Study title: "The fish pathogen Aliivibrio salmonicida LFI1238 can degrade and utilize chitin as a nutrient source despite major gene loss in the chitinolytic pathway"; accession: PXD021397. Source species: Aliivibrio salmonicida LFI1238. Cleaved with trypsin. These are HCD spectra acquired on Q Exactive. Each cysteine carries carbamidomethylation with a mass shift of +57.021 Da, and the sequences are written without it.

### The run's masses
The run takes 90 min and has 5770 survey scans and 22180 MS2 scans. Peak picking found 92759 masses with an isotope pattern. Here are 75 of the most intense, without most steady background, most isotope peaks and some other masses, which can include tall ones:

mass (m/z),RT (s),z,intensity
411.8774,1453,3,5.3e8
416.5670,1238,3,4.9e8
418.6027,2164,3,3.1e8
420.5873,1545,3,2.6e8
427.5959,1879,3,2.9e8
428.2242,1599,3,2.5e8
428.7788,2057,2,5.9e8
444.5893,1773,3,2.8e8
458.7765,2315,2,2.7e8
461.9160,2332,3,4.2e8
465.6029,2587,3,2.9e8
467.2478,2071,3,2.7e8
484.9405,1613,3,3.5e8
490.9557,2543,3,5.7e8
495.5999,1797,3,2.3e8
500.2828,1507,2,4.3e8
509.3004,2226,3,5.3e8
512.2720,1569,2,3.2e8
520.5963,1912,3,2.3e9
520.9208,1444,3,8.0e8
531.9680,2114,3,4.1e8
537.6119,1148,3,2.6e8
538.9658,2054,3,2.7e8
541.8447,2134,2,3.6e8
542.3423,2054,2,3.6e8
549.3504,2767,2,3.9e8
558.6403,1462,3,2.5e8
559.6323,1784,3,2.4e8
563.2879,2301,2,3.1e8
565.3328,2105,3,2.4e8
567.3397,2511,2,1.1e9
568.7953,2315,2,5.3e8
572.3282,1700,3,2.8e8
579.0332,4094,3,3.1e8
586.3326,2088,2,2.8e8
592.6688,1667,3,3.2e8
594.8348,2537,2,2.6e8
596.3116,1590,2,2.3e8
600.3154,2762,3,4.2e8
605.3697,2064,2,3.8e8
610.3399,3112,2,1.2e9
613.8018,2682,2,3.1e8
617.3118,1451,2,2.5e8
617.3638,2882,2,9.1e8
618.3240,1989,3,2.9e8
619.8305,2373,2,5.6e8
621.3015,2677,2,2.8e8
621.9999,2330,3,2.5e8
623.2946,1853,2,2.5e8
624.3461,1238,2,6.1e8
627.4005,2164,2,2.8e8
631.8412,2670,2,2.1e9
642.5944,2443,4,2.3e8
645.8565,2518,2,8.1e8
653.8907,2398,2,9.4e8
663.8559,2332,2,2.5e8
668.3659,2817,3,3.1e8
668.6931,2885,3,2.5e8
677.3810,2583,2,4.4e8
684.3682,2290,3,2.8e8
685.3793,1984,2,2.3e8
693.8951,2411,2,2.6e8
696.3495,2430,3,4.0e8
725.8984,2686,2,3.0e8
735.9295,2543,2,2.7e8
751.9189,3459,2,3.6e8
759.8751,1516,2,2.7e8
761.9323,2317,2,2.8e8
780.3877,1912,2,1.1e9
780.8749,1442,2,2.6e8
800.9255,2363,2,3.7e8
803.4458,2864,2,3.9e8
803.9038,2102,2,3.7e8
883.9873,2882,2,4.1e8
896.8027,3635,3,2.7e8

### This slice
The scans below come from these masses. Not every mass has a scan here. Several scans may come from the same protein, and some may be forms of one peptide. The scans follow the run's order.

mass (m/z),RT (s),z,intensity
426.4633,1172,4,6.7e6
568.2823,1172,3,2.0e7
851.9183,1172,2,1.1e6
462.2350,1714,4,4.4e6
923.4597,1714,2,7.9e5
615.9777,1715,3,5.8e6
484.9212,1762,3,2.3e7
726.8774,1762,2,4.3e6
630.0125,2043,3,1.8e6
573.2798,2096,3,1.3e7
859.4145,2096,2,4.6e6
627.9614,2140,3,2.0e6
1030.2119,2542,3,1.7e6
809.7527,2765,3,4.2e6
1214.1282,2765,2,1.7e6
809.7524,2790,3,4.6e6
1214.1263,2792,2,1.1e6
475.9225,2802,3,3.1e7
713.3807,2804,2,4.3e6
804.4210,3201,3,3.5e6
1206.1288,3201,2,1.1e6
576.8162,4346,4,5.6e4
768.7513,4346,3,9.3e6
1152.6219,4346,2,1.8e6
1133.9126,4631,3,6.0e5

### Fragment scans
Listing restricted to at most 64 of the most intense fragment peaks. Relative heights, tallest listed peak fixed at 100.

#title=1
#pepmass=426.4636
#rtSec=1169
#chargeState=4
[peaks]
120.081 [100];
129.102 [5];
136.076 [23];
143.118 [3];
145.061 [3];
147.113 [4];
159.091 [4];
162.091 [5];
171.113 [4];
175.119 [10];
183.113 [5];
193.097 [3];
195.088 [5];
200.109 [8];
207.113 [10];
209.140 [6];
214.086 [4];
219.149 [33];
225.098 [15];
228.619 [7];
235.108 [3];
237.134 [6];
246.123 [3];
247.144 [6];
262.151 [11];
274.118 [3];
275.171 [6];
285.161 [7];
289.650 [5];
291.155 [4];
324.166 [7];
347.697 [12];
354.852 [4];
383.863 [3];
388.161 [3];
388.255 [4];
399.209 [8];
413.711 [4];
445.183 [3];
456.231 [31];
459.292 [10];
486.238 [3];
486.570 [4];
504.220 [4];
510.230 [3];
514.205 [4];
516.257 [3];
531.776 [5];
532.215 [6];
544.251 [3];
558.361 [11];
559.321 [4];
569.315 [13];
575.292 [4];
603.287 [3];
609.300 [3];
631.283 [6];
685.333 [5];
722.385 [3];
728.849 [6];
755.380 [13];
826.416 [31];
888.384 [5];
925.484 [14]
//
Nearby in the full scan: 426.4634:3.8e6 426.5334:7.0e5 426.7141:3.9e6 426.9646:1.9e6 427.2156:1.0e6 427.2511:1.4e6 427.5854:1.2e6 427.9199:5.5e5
Matches:
1) VFSGYSHVAGELGHSR	high
Marked peaks: 175.119 y1 | 262.151 y2 | 399.209 y3 | 200.109 y3 2+ | 456.231 y4 | 228.619 y4 2+ | 569.315 y5 | 285.161 y5 2+ | 755.380 y7 | 826.416 y8 | 413.711 y8 2+ | 925.484 y9 | 531.776 y10 2+ | 354.852 y10 3+ | 575.292 y11 2+ | 383.863 y11 3+ | 685.333 y13 2+ | 728.849 y14 2+ | 486.238 y14 3+ | 247.144 b2 | 219.149 a2 | 143.118 int(VA-CO) | 145.061 int(SG) | 171.113 int(VA) | 195.088 int(GH) | 207.113 int(FS-CO) | 209.140 int(HV-CO) | 225.098 int(SH) | 235.108 int(FS) | 237.134 int(HV) | 324.166 int(SHV) | 388.161 int(YSH) | 445.183 int(GYSH) | 120.081 imm(F) | 136.076 imm(Y) | 486.570 y14 3+ isotope
Probable second peptide in the scan: HKEDVLVALGAK/3 at m/z 427.25, with 147.113 y1 | 275.171 y3 | 388.255 y4 | 459.292 y5 | 510.230 b4 | 558.361 y6 | 609.300 b5 | 722.385 b6

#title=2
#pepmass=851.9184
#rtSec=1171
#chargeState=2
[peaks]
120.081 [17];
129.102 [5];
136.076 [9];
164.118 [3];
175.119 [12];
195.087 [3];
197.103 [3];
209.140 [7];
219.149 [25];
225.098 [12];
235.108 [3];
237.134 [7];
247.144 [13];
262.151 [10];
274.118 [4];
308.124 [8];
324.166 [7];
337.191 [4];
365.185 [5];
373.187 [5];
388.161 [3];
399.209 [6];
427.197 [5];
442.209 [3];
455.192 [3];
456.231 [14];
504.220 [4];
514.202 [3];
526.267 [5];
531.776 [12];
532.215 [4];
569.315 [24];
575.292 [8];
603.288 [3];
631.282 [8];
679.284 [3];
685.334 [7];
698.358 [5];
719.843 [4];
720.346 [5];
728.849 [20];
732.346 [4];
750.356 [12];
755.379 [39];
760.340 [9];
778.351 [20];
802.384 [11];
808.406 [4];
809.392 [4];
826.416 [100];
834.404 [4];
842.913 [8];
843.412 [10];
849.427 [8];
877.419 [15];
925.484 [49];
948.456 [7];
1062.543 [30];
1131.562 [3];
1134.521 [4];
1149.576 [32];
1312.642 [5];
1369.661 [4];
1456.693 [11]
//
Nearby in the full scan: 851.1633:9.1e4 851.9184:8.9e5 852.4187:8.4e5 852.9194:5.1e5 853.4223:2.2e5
Same neutral mass as scan 1, at another charge and at about the same time. The peaks in common include scan 1's y5, y7, y8, y9, y10 2+, y11 2+, y13 2+ and y14 2+.
Matches:
1) VFSGYSHVAGELGHSR	high
Marked peaks: 175.119 y1 | 262.151 y2 | 399.209 y3 | 456.231 y4 | 569.315 y5 | 698.358 y6 | 755.379 y7 | 826.416 y8 | 925.484 y9 | 1062.543 y10 | 531.776 y10 2+ | 1149.576 y11 | 575.292 y11 2+ | 1312.642 y12 | 1369.661 y13 | 685.334 y13 2+ | 1456.693 y14 | 728.849 y14 2+ | 802.384 y15 2+ | 247.144 b2 | 778.351 b7 | 877.419 b8 | 948.456 b9 | 1134.521 b11 | 808.406 y8-H2O | 809.392 y8-NH3 | 1131.562 y11-H2O | 719.843 y14-H2O 2+ | 373.187 b4-H2O | 760.340 b7-H2O | 219.149 a2 | 750.356 a7 | 849.427 a8 | 842.913 precursor-H2O 2+ | 843.412 precursor-NH3 2+ | 195.087 int(GH) | 197.103 int(SH-CO) | 209.140 int(HV-CO) | 225.098 int(SH) | 235.108 int(FS) | 237.134 int(HV) | 308.124 int(SGY) | 324.166 int(SHV) | 388.161 int(YSH) | 455.192 int(FSGY) | 120.081 imm(F) | 136.076 imm(Y) | 720.346 y14-H2O 2+ isotope

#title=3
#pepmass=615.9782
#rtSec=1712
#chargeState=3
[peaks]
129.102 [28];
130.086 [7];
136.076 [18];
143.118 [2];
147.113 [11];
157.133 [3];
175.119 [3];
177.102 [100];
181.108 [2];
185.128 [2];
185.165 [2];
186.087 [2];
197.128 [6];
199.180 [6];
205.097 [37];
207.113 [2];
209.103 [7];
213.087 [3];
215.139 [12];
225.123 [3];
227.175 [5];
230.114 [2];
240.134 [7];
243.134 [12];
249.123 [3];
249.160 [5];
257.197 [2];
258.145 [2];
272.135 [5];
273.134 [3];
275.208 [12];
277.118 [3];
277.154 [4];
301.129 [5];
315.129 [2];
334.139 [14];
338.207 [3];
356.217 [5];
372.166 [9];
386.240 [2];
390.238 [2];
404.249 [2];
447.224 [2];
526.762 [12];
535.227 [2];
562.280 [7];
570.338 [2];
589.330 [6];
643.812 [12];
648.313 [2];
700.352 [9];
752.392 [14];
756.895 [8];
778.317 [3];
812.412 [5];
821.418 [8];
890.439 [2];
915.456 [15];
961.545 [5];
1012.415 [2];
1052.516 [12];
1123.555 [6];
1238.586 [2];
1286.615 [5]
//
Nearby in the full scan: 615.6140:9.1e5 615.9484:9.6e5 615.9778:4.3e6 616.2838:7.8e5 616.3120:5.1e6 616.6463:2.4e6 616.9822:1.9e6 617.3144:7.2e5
Matches:
1) GFELLYAHYYGQEKK	high
Marked peaks: 147.113 y1 | 275.208 y2 | 404.249 y3 | 589.330 y5 | 752.392 y6 | 915.456 y7 | 1052.516 y8 | 526.762 y8 2+ | 1123.555 y9 | 562.280 y9 2+ | 1286.615 y10 | 643.812 y10 2+ | 700.352 y11 2+ | 756.895 y12 2+ | 821.418 y13 2+ | 205.097 b2 | 334.139 b3 | 447.224 b4 | 129.102 y1-H2O | 130.086 y1-NH3 | 257.197 y2-H2O | 386.240 y3-H2O | 258.145 y4-NH3 2+ | 812.412 y13-H2O 2+ | 177.102 a2 | 181.108 int(AH-CO) | 186.087 int(GQ) | 199.180 int(LL-CO) | 209.103 int(AH) | 215.139 int(EL-CO) | 225.123 int(EL-H2O) | 227.175 int(LL) | 243.134 int(EL) | 249.123 int(FE-CO) | 249.160 int(LY-CO) | 273.134 int(HY-CO) | 277.118 int(FE) | 277.154 int(LY) | 301.129 int(HY) | 315.129 int(GQE) | 338.207 int(ELL-H2O) | 356.217 int(ELL) | 372.166 int(YAH) | 390.238 int(LLY) | 535.227 int(YAHY) | 136.076 imm(Y)

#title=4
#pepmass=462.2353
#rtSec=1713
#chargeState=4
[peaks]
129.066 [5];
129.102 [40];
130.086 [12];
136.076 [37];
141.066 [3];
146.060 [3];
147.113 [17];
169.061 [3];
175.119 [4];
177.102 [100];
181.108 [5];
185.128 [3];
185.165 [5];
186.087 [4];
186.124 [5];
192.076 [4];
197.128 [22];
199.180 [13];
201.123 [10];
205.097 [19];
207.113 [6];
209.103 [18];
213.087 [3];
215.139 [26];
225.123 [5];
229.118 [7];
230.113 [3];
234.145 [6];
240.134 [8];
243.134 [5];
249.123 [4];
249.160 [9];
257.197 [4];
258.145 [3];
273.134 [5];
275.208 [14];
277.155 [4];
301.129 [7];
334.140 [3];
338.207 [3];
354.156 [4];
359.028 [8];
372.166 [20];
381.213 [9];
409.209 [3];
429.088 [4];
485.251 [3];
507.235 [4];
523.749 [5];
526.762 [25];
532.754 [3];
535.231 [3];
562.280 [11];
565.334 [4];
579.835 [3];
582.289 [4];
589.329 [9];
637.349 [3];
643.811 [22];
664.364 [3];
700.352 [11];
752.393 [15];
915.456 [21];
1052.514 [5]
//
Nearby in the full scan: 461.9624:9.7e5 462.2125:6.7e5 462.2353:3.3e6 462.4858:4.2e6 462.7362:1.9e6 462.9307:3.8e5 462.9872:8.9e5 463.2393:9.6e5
Same neutral mass as scan 3, at another charge and at about the same time. Shared peaks include scan 3's y5, y6, y7, y8, y8 2+, y9 2+, y10 2+ and y11 2+.
Matches:
1) GFELLYAHYYGQEKK	high
Marked peaks: 147.113 y1 | 275.208 y2 | 589.329 y5 | 752.393 y6 | 915.456 y7 | 1052.514 y8 | 526.762 y8 2+ | 562.280 y9 2+ | 643.811 y10 2+ | 700.352 y11 2+ | 205.097 b2 | 334.140 b3 | 129.102 y1-H2O | 130.086 y1-NH3 | 257.197 y2-H2O | 258.145 y4-NH3 2+ | 177.102 a2 | 181.108 int(AH-CO) | 186.087 int(GQ) | 209.103 int(AH) | 215.139 int(EL-CO) | 225.123 int(EL-H2O) | 243.134 int(EL) | 249.160 int(LY-CO) | 273.134 int(HY-CO) | 277.155 int(LY) | 301.129 int(HY) | 372.166 int(YAH) | 485.251 int(LYAH) | 535.231 int(YAHY) | 136.076 imm(Y)

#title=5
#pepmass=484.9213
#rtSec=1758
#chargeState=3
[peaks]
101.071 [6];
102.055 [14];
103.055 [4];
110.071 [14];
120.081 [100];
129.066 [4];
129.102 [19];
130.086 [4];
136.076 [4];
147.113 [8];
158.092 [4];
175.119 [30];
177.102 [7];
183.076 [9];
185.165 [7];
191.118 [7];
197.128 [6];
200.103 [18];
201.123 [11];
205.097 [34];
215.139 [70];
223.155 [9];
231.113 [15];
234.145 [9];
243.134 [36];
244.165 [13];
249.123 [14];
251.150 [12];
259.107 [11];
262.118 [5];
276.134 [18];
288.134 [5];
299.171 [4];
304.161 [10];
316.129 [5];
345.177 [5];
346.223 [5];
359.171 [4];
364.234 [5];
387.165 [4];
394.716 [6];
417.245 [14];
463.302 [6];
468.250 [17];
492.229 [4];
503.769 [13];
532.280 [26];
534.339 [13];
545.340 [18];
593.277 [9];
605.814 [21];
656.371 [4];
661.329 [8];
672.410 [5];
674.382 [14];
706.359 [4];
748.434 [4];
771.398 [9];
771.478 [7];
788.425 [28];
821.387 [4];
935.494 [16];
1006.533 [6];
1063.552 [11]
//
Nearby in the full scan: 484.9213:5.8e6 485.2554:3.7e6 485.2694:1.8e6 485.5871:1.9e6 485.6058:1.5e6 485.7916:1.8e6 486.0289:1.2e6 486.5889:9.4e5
Matches:
1) IEFGAFNEKLER	high
Marked peaks: 175.119 y1 | 304.161 y2 | 417.245 y3 | 545.340 y4 | 674.382 y5 | 788.425 y6 | 394.716 y6 2+ | 935.494 y7 | 468.250 y7 2+ | 1006.533 y8 | 503.769 y8 2+ | 1063.552 y9 | 532.280 y9 2+ | 605.814 y10 2+ | 243.134 b2 | 158.092 y1-NH3 | 656.371 y5-H2O | 771.398 y6-NH3 | 661.329 y11-H2O 2+ | 215.139 a2 | 101.071 int(GA-CO) | 129.066 int(GA) | 177.102 int(FG-CO) | 205.097 int(FG) | 262.118 int(FN) | 276.134 int(FGA) | 102.055 imm(E) | 120.081 imm(F)
Probable second peptide in the scan: HILVAVDLTEESK/3 at m/z 485.27, with 147.113 y1 | 234.145 y2 | 251.150 b2 | 364.234 b3 | 463.302 b4 | 492.229 y4 | 534.339 b5 | 593.277 y5 | 706.359 y6 | 748.434 b7 | 821.387 y7

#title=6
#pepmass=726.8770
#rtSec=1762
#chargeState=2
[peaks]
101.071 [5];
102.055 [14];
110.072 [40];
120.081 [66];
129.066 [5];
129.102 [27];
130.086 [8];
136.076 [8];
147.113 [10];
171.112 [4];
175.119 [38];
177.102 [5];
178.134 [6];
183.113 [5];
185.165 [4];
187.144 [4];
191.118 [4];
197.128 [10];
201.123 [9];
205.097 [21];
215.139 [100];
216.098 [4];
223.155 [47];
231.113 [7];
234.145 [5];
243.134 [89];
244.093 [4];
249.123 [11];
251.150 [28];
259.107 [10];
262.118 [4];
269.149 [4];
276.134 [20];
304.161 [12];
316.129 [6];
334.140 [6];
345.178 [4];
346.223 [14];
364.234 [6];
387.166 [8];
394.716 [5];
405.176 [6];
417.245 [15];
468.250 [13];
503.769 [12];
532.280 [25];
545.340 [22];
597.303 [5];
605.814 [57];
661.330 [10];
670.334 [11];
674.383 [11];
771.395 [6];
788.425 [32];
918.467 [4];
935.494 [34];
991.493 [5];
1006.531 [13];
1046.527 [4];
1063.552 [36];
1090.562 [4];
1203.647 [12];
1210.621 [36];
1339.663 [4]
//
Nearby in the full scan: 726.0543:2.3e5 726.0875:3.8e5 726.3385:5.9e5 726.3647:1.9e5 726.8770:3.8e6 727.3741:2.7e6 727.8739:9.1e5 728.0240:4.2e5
Same neutral mass as scan 5, at another charge and at about the same time. The peaks in common include scan 5's y6 2+, y7, y7 2+, y8, y8 2+, y9, y9 2+ and y10 2+.
Matches:
1) IEFGAFNEKLER	high
Marked peaks: 175.119 y1 | 304.161 y2 | 417.245 y3 | 545.340 y4 | 674.383 y5 | 788.425 y6 | 394.716 y6 2+ | 935.494 y7 | 468.250 y7 2+ | 1006.531 y8 | 503.769 y8 2+ | 1063.552 y9 | 532.280 y9 2+ | 1210.621 y10 | 605.814 y10 2+ | 1339.663 y11 | 670.334 y11 2+ | 243.134 b2 | 771.395 y6-NH3 | 918.467 y7-NH3 | 1046.527 y9-NH3 | 597.303 y10-NH3 2+ | 661.330 y11-H2O 2+ | 215.139 a2 | 101.071 int(GA-CO) | 129.066 int(GA) | 177.102 int(FG-CO) | 205.097 int(FG) | 216.098 int(NE-CO) | 244.093 int(NE) | 262.118 int(FN) | 276.134 int(FGA) | 316.129 int(EFG-H2O) | 334.140 int(EFG) | 405.176 int(EFGA) | 102.055 imm(E) | 120.081 imm(F)

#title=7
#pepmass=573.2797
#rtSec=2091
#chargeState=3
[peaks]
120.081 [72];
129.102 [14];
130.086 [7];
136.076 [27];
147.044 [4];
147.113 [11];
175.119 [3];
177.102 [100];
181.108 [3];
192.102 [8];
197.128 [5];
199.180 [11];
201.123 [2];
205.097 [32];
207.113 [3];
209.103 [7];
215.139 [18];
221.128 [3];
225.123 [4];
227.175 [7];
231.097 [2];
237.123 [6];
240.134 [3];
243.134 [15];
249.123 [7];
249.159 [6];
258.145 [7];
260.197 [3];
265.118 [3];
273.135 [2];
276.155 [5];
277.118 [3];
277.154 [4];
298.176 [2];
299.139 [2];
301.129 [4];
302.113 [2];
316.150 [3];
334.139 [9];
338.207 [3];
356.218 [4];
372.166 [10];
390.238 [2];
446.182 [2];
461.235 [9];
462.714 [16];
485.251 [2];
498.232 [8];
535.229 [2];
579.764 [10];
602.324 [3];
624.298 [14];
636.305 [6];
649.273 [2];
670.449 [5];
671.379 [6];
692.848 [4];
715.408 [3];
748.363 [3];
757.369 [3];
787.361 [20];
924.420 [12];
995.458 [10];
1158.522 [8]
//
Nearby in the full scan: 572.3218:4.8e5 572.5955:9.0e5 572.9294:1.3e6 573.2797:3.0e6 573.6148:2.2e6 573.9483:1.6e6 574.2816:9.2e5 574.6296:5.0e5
Relative to scan 4, the neutral mass is about 128.09 Da lighter. Recurring here: scan 4's b2, b3 and y1. Moved by the same mass, divided by the ion's charge: scan 4's y5 to 461.235 (y4 here), y6 to 624.298 (y5 here), y7 to 787.361 (y6 here), y8 to 924.420 (y7 here), y8 2+ to 462.714 (y7 2+ here).
Matches:
1) GFELLYAHYYGQEK	high
Marked peaks: 147.113 y1 | 276.155 y2 | 461.235 y4 | 624.298 y5 | 787.361 y6 | 924.420 y7 | 462.714 y7 2+ | 995.458 y8 | 498.232 y8 2+ | 1158.522 y9 | 579.764 y9 2+ | 636.305 y10 2+ | 692.848 y11 2+ | 757.369 y12 2+ | 205.097 b2 | 334.139 b3 | 129.102 y1-H2O | 130.086 y1-NH3 | 258.145 y2-H2O | 748.363 y12-H2O 2+ | 177.102 a2 | 181.108 int(AH-CO) | 199.180 int(LL-CO) | 209.103 int(AH) | 215.139 int(EL-CO) | 225.123 int(EL-H2O) | 227.175 int(LL) | 243.134 int(EL) | 249.123 int(FE-CO) | 249.159 int(LY-CO) | 273.135 int(HY-CO) | 277.118 int(FE) | 277.154 int(LY) | 301.129 int(HY) | 338.207 int(ELL-H2O) | 356.218 int(ELL) | 372.166 int(YAH) | 390.238 int(LLY) | 485.251 int(LYAH) | 535.229 int(YAHY) | 120.081 imm(F) | 136.076 imm(Y)

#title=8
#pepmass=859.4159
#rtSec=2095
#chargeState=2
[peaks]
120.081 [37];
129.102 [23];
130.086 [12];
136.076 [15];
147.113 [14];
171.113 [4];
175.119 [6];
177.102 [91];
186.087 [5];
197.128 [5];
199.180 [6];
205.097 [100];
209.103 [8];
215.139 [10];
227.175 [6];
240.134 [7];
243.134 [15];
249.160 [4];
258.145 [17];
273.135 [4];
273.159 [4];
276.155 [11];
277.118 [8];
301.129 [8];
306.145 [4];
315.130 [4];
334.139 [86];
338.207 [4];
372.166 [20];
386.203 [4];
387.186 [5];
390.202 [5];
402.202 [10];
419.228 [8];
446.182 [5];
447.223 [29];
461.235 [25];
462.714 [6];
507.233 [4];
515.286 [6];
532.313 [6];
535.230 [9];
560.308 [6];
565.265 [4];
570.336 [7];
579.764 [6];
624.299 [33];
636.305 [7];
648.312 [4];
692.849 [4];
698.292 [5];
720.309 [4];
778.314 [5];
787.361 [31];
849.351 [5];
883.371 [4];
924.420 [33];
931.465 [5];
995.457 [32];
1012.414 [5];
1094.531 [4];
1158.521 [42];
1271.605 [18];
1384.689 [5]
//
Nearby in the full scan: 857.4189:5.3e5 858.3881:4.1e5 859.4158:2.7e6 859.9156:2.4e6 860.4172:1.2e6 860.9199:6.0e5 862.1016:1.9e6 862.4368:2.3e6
The same neutral mass as scan 7, in a different charge state and at about the same time. The peaks in common include that scan's y6, y7, y7 2+, y8, y9, y9 2+, y10 2+ and y11 2+.
Matches:
1) GFELLYAHYYGQEK	high
Marked peaks: 147.113 y1 | 276.155 y2 | 461.235 y4 | 624.299 y5 | 787.361 y6 | 924.420 y7 | 462.714 y7 2+ | 995.457 y8 | 1158.521 y9 | 579.764 y9 2+ | 1271.605 y10 | 636.305 y10 2+ | 1384.689 y11 | 692.849 y11 2+ | 205.097 b2 | 334.139 b3 | 447.223 b4 | 560.308 b5 | 931.465 b8 | 1094.531 b9 | 129.102 y1-H2O | 130.086 y1-NH3 | 258.145 y2-H2O | 386.203 y3-H2O | 387.186 y3-NH3 | 177.102 a2 | 306.145 a3 | 419.228 a4 | 532.313 a5 | 186.087 int(GQ) | 199.180 int(LL-CO) | 209.103 int(AH) | 215.139 int(EL-CO) | 227.175 int(LL) | 243.134 int(EL) | 273.135 int(HY-CO) | 277.118 int(FE) | 301.129 int(HY) | 315.130 int(GQE) | 372.166 int(YAH) | 390.202 int(FEL) | 535.230 int(YAHY) | 120.081 imm(F) | 136.076 imm(Y)

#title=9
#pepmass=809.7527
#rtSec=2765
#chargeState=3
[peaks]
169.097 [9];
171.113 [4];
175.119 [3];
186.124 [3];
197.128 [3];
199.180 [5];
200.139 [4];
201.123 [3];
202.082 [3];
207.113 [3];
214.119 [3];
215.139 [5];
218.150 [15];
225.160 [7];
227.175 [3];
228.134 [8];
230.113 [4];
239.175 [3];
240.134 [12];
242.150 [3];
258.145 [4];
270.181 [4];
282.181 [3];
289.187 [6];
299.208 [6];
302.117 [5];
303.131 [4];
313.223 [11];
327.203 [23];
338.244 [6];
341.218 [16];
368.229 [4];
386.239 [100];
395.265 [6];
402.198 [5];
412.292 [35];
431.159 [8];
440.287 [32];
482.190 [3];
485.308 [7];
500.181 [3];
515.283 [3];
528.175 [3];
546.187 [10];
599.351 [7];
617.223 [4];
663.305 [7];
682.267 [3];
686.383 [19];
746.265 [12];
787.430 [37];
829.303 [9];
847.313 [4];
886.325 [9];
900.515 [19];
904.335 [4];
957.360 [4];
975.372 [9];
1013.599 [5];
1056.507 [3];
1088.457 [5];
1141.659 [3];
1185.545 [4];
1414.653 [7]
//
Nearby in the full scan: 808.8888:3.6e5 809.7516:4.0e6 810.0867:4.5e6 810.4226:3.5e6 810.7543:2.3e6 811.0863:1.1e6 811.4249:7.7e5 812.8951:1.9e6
Matches:
1) VGLGIPGM[Oxidation]EDAETGALLTSNVPAAK	high
Marked peaks: 218.150 y2 | 289.187 y3 | 386.239 y4 | 485.308 y5 | 599.351 y6 | 686.383 y7 | 787.430 y8 | 900.515 y9 | 1013.599 y10 | 1141.659 y12 | 270.181 b3 | 327.203 b4 | 440.287 b5 | 1056.507 b11 | 1185.545 b12 | 1414.653 b15 | 200.139 y2-H2O | 201.123 y2-NH3 | 368.229 y4-H2O | 299.208 a4 | 412.292 a5 | 169.097 int(PA) | 171.113 int(GL) | 186.124 int(NV-CO) | 197.128 int(VP) | 199.180 int(LL-CO) | 202.082 int(SN) | 214.119 int(NV) | 215.139 int(LT) | 227.175 int(LL) | 228.134 int(GLG) | 230.113 int(TGA) | 240.134 int(PAA) | 242.150 int(GAL) | 302.117 int(PGM[Oxidation]) | 303.131 int(TSN) | 341.218 int(GLGI) | 402.198 int(TSNV) | 431.159 int(PGM[Oxidation]E) | 546.187 int(PGM[Oxidation]ED) | 617.223 int(PGM[Oxidation]EDA)

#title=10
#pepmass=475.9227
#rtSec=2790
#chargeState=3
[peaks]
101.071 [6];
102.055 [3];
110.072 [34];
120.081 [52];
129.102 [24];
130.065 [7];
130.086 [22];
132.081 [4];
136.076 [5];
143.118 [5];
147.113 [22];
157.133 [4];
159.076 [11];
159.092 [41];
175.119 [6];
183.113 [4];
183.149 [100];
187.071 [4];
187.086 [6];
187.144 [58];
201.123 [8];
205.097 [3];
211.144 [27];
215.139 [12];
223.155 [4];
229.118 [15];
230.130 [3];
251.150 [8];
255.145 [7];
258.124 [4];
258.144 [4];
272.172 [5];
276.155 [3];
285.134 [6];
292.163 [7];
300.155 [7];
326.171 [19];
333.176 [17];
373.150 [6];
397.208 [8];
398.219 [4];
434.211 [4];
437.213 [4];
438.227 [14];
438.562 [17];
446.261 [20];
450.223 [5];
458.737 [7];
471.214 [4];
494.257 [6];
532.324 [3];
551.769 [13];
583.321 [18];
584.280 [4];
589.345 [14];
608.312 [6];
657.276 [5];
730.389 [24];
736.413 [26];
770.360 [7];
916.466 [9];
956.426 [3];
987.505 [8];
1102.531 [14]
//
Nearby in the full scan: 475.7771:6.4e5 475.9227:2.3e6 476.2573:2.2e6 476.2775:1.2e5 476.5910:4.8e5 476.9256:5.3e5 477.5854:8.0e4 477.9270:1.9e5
Matches:
1) LPIDAWFHLGEK	high
Marked peaks: 147.113 y1 | 276.155 y2 | 333.176 y3 | 446.261 y4 | 583.321 y5 | 292.163 y5 2+ | 730.389 y6 | 916.466 y7 | 458.737 y7 2+ | 987.505 y8 | 494.257 y8 2+ | 1102.531 y9 | 551.769 y9 2+ | 608.312 y10 2+ | 438.227 y11 3+ | 211.144 b2 | 129.102 y1-H2O | 130.086 y1-NH3 | 258.144 y2-H2O | 450.223 y7-NH3 2+ | 183.149 a2 | 159.076 int(DA-CO) | 187.071 int(DA) | 201.123 int(ID-CO) | 223.155 int(HL-CO) | 229.118 int(ID) | 230.130 int(AW-CO) | 251.150 int(HL) | 258.124 int(AW) | 285.134 int(FH) | 300.155 int(IDA) | 326.171 int(PID) | 373.150 int(DAW) | 397.208 int(PIDA) | 398.219 int(FHL) | 437.213 int(HLGE) | 471.214 int(WFH) | 102.055 imm(E) | 110.072 imm(H) | 120.081 imm(F) | 159.092 imm(W) | 438.562 y11 3+ isotope

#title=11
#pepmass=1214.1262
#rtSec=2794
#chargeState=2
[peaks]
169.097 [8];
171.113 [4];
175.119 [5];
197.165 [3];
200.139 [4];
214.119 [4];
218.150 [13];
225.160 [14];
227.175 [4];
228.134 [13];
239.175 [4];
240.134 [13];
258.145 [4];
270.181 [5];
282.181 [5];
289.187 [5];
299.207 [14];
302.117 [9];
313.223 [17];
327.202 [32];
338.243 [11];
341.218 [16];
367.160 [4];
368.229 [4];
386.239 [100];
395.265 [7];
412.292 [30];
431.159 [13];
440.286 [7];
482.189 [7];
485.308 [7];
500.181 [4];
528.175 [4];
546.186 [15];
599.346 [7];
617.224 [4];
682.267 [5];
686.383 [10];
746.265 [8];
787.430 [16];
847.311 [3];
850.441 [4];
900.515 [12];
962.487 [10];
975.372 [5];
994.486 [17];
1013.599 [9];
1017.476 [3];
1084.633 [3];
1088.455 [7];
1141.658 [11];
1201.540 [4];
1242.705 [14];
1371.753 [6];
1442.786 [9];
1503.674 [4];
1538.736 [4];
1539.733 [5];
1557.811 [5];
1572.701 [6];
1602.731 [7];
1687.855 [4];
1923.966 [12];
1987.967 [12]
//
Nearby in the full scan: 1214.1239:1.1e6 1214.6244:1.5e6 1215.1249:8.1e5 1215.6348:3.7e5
Same neutral mass as scan 9, at another charge and at about the same time. Recurring here: scan 9's y4, y5, y6, y7, y8, y9, y10 and y12.
Matches:
1) VGLGIPGM[Oxidation]EDAETGALLTSNVPAAK	high
Marked peaks: 218.150 y2 | 289.187 y3 | 386.239 y4 | 485.308 y5 | 599.346 y6 | 686.383 y7 | 787.430 y8 | 900.515 y9 | 1013.599 y10 | 1084.633 y11 | 1141.658 y12 | 1242.705 y13 | 1371.753 y14 | 1442.786 y15 | 1557.811 y16 | 1987.967 y20 | 994.486 y20 2+ | 270.181 b3 | 327.202 b4 | 440.286 b5 | 200.139 y2-H2O | 368.229 y4-H2O | 1923.966 y20-CH4SO | 962.487 y20-CH4SO 2+ | 299.207 a4 | 412.292 a5 | 169.097 int(PA) | 171.113 int(GL) | 214.119 int(NV) | 227.175 int(LL) | 228.134 int(GLG) | 240.134 int(PAA) | 302.117 int(PGM[Oxidation]) | 341.218 int(GLGI) | 431.159 int(PGM[Oxidation]E) | 546.186 int(PGM[Oxidation]ED) | 617.224 int(PGM[Oxidation]EDA)

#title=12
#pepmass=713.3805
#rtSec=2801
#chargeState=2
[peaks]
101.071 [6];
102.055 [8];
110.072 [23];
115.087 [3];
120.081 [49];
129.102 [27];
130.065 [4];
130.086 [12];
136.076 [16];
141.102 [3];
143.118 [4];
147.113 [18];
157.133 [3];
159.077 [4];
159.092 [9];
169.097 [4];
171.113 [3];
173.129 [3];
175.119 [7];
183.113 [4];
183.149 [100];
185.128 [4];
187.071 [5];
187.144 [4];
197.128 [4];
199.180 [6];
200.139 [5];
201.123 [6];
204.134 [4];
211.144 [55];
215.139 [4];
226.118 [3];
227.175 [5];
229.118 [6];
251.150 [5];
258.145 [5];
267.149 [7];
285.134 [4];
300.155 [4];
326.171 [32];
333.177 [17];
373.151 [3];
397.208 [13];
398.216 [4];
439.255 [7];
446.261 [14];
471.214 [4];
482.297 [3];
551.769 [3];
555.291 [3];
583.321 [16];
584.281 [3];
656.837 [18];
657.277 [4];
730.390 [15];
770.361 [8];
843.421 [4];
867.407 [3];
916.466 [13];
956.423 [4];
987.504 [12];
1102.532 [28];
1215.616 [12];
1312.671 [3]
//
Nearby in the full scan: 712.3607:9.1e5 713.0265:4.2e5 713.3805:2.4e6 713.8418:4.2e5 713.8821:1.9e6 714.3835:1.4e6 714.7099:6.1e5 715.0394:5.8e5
Same neutral mass as scan 10, at another charge and at about the same time. Recurring here: scan 10's y3, y4, y5, y6, y7, y8, y9 and y9 2+.
Matches:
1) LPIDAWFHLGEK	high
Marked peaks: 147.113 y1 | 333.177 y3 | 446.261 y4 | 583.321 y5 | 730.390 y6 | 916.466 y7 | 987.504 y8 | 1102.532 y9 | 551.769 y9 2+ | 1215.616 y10 | 1312.671 y11 | 656.837 y11 2+ | 211.144 b2 | 439.255 b4 | 129.102 y1-H2O | 130.086 y1-NH3 | 258.145 y2-H2O | 183.149 a2 | 143.118 int(LG-CO) | 159.077 int(DA-CO) | 171.113 int(LG) | 187.071 int(DA) | 201.123 int(ID-CO) | 229.118 int(ID) | 251.150 int(HL) | 285.134 int(FH) | 300.155 int(IDA) | 326.171 int(PID) | 373.151 int(DAW) | 397.208 int(PIDA) | 398.216 int(FHL) | 471.214 int(WFH) | 102.055 imm(E) | 110.072 imm(H) | 120.081 imm(F) | 159.092 imm(W)

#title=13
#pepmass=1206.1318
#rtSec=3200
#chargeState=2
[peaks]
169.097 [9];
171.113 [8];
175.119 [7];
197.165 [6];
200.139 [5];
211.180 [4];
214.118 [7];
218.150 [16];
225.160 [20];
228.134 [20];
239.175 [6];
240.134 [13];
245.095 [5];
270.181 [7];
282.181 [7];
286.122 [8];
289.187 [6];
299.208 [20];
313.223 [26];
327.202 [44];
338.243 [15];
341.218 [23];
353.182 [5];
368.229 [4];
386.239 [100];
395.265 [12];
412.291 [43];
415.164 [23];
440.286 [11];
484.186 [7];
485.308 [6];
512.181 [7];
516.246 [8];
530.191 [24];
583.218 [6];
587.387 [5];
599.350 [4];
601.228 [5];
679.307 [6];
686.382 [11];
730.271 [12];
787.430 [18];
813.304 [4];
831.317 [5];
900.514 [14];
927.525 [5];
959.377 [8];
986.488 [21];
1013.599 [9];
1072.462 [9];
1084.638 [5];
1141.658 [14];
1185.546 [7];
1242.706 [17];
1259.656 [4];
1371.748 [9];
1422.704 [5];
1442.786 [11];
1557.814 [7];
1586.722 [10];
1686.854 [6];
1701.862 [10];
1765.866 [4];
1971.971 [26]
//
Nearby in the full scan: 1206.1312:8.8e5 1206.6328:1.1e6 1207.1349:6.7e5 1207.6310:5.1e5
Against scan 9, the neutral mass is about 15.99 Da lighter. Recurring here: scan 9's y4, y5, y6, y7, y8, y9, y10 and y12.
Matches:
1) VGLGIPGMEDAETGALLTSNVPAAK	high
Marked peaks: 218.150 y2 | 289.187 y3 | 386.239 y4 | 485.308 y5 | 599.350 y6 | 686.382 y7 | 787.430 y8 | 900.514 y9 | 1013.599 y10 | 1084.638 y11 | 1141.658 y12 | 1242.706 y13 | 1371.748 y14 | 1442.786 y15 | 1557.814 y16 | 1686.854 y17 | 1971.971 y20 | 986.488 y20 2+ | 270.181 b3 | 327.202 b4 | 440.286 b5 | 200.139 y2-H2O | 368.229 y4-H2O | 299.208 a4 | 412.291 a5 | 169.097 int(PA) | 171.113 int(GL) | 214.118 int(NV) | 228.134 int(GLG) | 240.134 int(PAA) | 286.122 int(PGM) | 341.218 int(GLGI) | 415.164 int(PGME) | 530.191 int(PGMED) | 601.228 int(PGMEDA)

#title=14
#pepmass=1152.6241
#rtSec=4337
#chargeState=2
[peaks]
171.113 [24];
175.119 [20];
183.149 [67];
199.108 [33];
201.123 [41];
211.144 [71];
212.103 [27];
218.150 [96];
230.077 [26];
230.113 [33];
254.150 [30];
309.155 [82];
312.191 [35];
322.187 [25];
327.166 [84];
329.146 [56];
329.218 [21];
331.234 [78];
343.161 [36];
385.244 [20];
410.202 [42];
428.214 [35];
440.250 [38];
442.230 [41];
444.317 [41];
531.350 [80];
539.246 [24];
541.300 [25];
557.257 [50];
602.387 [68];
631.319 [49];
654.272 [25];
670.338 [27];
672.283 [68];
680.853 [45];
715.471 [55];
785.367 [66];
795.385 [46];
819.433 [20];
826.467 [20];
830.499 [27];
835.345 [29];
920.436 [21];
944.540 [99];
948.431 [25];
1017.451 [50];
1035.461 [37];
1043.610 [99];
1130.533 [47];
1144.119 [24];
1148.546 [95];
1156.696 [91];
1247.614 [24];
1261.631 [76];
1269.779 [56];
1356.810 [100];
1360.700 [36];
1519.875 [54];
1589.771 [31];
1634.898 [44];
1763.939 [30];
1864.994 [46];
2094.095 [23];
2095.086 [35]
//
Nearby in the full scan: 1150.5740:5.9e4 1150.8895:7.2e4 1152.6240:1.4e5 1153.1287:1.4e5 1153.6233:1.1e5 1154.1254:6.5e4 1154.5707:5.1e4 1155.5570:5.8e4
Matches:
1) IPTQTEDYSLLVNDIASLIAK	fairly high
Marked peaks: 218.150 y2 | 331.234 y3 | 444.317 y4 | 531.350 y5 | 602.387 y6 | 715.471 y7 | 830.499 y8 | 944.540 y9 | 1043.610 y10 | 1156.696 y11 | 1269.779 y12 | 1356.810 y13 | 1519.875 y14 | 1634.898 y15 | 1763.939 y16 | 1864.994 y17 | 2094.095 y19 | 211.144 b2 | 312.191 b3 | 440.250 b4 | 541.300 b5 | 670.338 b6 | 785.367 b7 | 948.431 b8 | 1035.461 b9 | 1148.546 b10 | 1261.631 b11 | 1360.700 b12 | 1589.771 b14 | 201.123 y2-NH3 | 1017.451 b9-H2O | 1130.533 b10-H2O | 183.149 a2 | 920.436 a8 | 171.113 int(PT-CO) | 199.108 int(PT) | 212.103 int(TQ-H2O) | 230.077 int(ND) | 230.113 int(TQ) | 309.155 int(PTQ-H2O) | 327.166 int(PTQ) | 329.146 int(VND) | 343.161 int(NDI) | 385.244 int(IASL) | 428.214 int(PTQT) | 442.230 int(LVND) | 557.257 int(PTQTE) | 672.283 int(PTQTED) | 2095.086 y19 isotope

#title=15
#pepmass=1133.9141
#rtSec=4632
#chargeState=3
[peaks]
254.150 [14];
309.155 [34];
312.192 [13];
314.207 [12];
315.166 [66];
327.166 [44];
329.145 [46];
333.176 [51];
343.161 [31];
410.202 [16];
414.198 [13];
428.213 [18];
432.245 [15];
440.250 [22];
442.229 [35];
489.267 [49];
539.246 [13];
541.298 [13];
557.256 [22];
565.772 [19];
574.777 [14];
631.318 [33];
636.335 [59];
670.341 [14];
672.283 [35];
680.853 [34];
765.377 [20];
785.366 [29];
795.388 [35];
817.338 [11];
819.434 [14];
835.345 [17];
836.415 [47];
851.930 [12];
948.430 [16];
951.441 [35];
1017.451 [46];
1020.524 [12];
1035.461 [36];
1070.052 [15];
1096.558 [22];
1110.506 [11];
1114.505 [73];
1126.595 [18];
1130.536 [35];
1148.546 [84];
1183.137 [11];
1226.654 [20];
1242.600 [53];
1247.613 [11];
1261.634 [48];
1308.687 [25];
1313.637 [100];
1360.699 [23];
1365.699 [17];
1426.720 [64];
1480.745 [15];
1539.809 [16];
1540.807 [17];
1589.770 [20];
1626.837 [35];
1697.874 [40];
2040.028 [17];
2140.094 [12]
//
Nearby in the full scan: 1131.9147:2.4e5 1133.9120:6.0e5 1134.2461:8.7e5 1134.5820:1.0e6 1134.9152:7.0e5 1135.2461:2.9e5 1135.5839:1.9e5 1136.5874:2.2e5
Compared with scan 14, the neutral mass is about 1095.49 Da heavier. Shared peaks include scan 14's b6, b7, b8, b9, b10, b11, b12 and b14. Shifted by that mass: scan 14's y2 to 1313.637 (y12 here), y3 to 1426.720 (y13 here), y4 to 1539.809 (y14 here), y5 to 1626.837 (y15 here), y6 to 1697.874 (y16 here).
Matches:
1) IPTQTEDYSLLVNDIASLIAKYDAEFGVEGK	low
2) PITQTEDYSLLVNDIASLIAKYDAEFGVEGK	low
The order of two neighbouring residues is in doubt.
Marked peaks, taking the likeliest candidate: 333.176 y3 | 432.245 y4 | 489.267 y5 | 636.335 y6 | 765.377 y7 | 836.415 y8 | 951.441 y9 | 1114.505 y10 | 1242.600 y11 | 1313.637 y12 | 1426.720 y13 | 1539.809 y14 | 1626.837 y15 | 1697.874 y16 | 2040.028 y19 | 1020.524 y19 2+ | 1070.052 y20 2+ | 1126.595 y21 2+ | 1183.137 y22 2+ | 1226.654 y23 2+ | 1365.699 y25 2+ | 1480.745 y27 2+ | 312.192 b3 | 440.250 b4 | 541.298 b5 | 670.341 b6 | 785.366 b7 | 948.430 b8 | 1035.461 b9 | 1148.546 b10 | 1261.634 b11 | 1360.699 b12 | 1589.770 b14 | 315.166 y3-H2O | 410.202 y8-NH3 2+ | 1017.451 b9-H2O | 1130.536 b10-H2O | 309.155 int(PTQ-H2O) | 314.207 int(SLL) | 327.166 int(PTQ) | 329.145 int(VND) | 343.161 int(NDI) | 414.198 int(NDIA) | 428.213 int(PTQT) | 442.229 int(LVND) | 557.256 int(PTQTE) | 672.283 int(PTQTED) | 1540.807 y14 isotope

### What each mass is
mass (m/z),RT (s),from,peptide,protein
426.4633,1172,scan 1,VFSGYSHVAGELGHSR,nagK
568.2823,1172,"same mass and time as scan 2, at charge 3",VFSGYSHVAGELGHSR,nagK
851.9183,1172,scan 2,VFSGYSHVAGELGHSR,nagK
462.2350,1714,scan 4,GFELLYAHYYGQEKK,nagK
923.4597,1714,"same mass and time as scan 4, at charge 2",GFELLYAHYYGQEKK,nagK
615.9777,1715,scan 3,GFELLYAHYYGQEKK,nagK
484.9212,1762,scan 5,IEFGAFNEKLER,nagK
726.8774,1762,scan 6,IEFGAFNEKLER,nagK
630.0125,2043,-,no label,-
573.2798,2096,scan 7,GFELLYAHYYGQEK,nagK
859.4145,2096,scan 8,GFELLYAHYYGQEK,nagK
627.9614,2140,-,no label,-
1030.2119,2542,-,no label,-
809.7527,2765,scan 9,VGLGIPGM[Oxidation]EDAETGALLTSNVPAAK,nagK
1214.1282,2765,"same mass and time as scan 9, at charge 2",VGLGIPGM[Oxidation]EDAETGALLTSNVPAAK,nagK
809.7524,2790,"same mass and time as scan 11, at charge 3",VGLGIPGM[Oxidation]EDAETGALLTSNVPAAK,nagK
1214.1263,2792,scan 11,VGLGIPGM[Oxidation]EDAETGALLTSNVPAAK,nagK
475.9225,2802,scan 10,LPIDAWFHLGEK,nagK
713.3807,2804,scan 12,LPIDAWFHLGEK,nagK
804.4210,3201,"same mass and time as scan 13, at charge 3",VGLGIPGMEDAETGALLTSNVPAAK,nagK
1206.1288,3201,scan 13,VGLGIPGMEDAETGALLTSNVPAAK,nagK
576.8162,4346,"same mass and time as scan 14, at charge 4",IPTQTEDYSLLVNDIASLIAK,nagK
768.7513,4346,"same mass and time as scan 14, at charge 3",IPTQTEDYSLLVNDIASLIAK,nagK
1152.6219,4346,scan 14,IPTQTEDYSLLVNDIASLIAK,nagK
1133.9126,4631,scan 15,IPTQTEDYSLLVNDIASLIAKYDAEFGVEGK (uncertain),"nagK, if the peptide is right"

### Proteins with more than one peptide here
- Scans 1, 2, 3, 4, 5, 6, 7, 8, 9, 10, 11, 12, 13 and 14: 7 peptides of N-acetyl-D-glucosamine kinase (nagK, B6EKQ4). These scans cover residues 12-23, 29-49, 60-84, 144-171 and 193-207 of its 302 residues. Scan 15 may belong here too.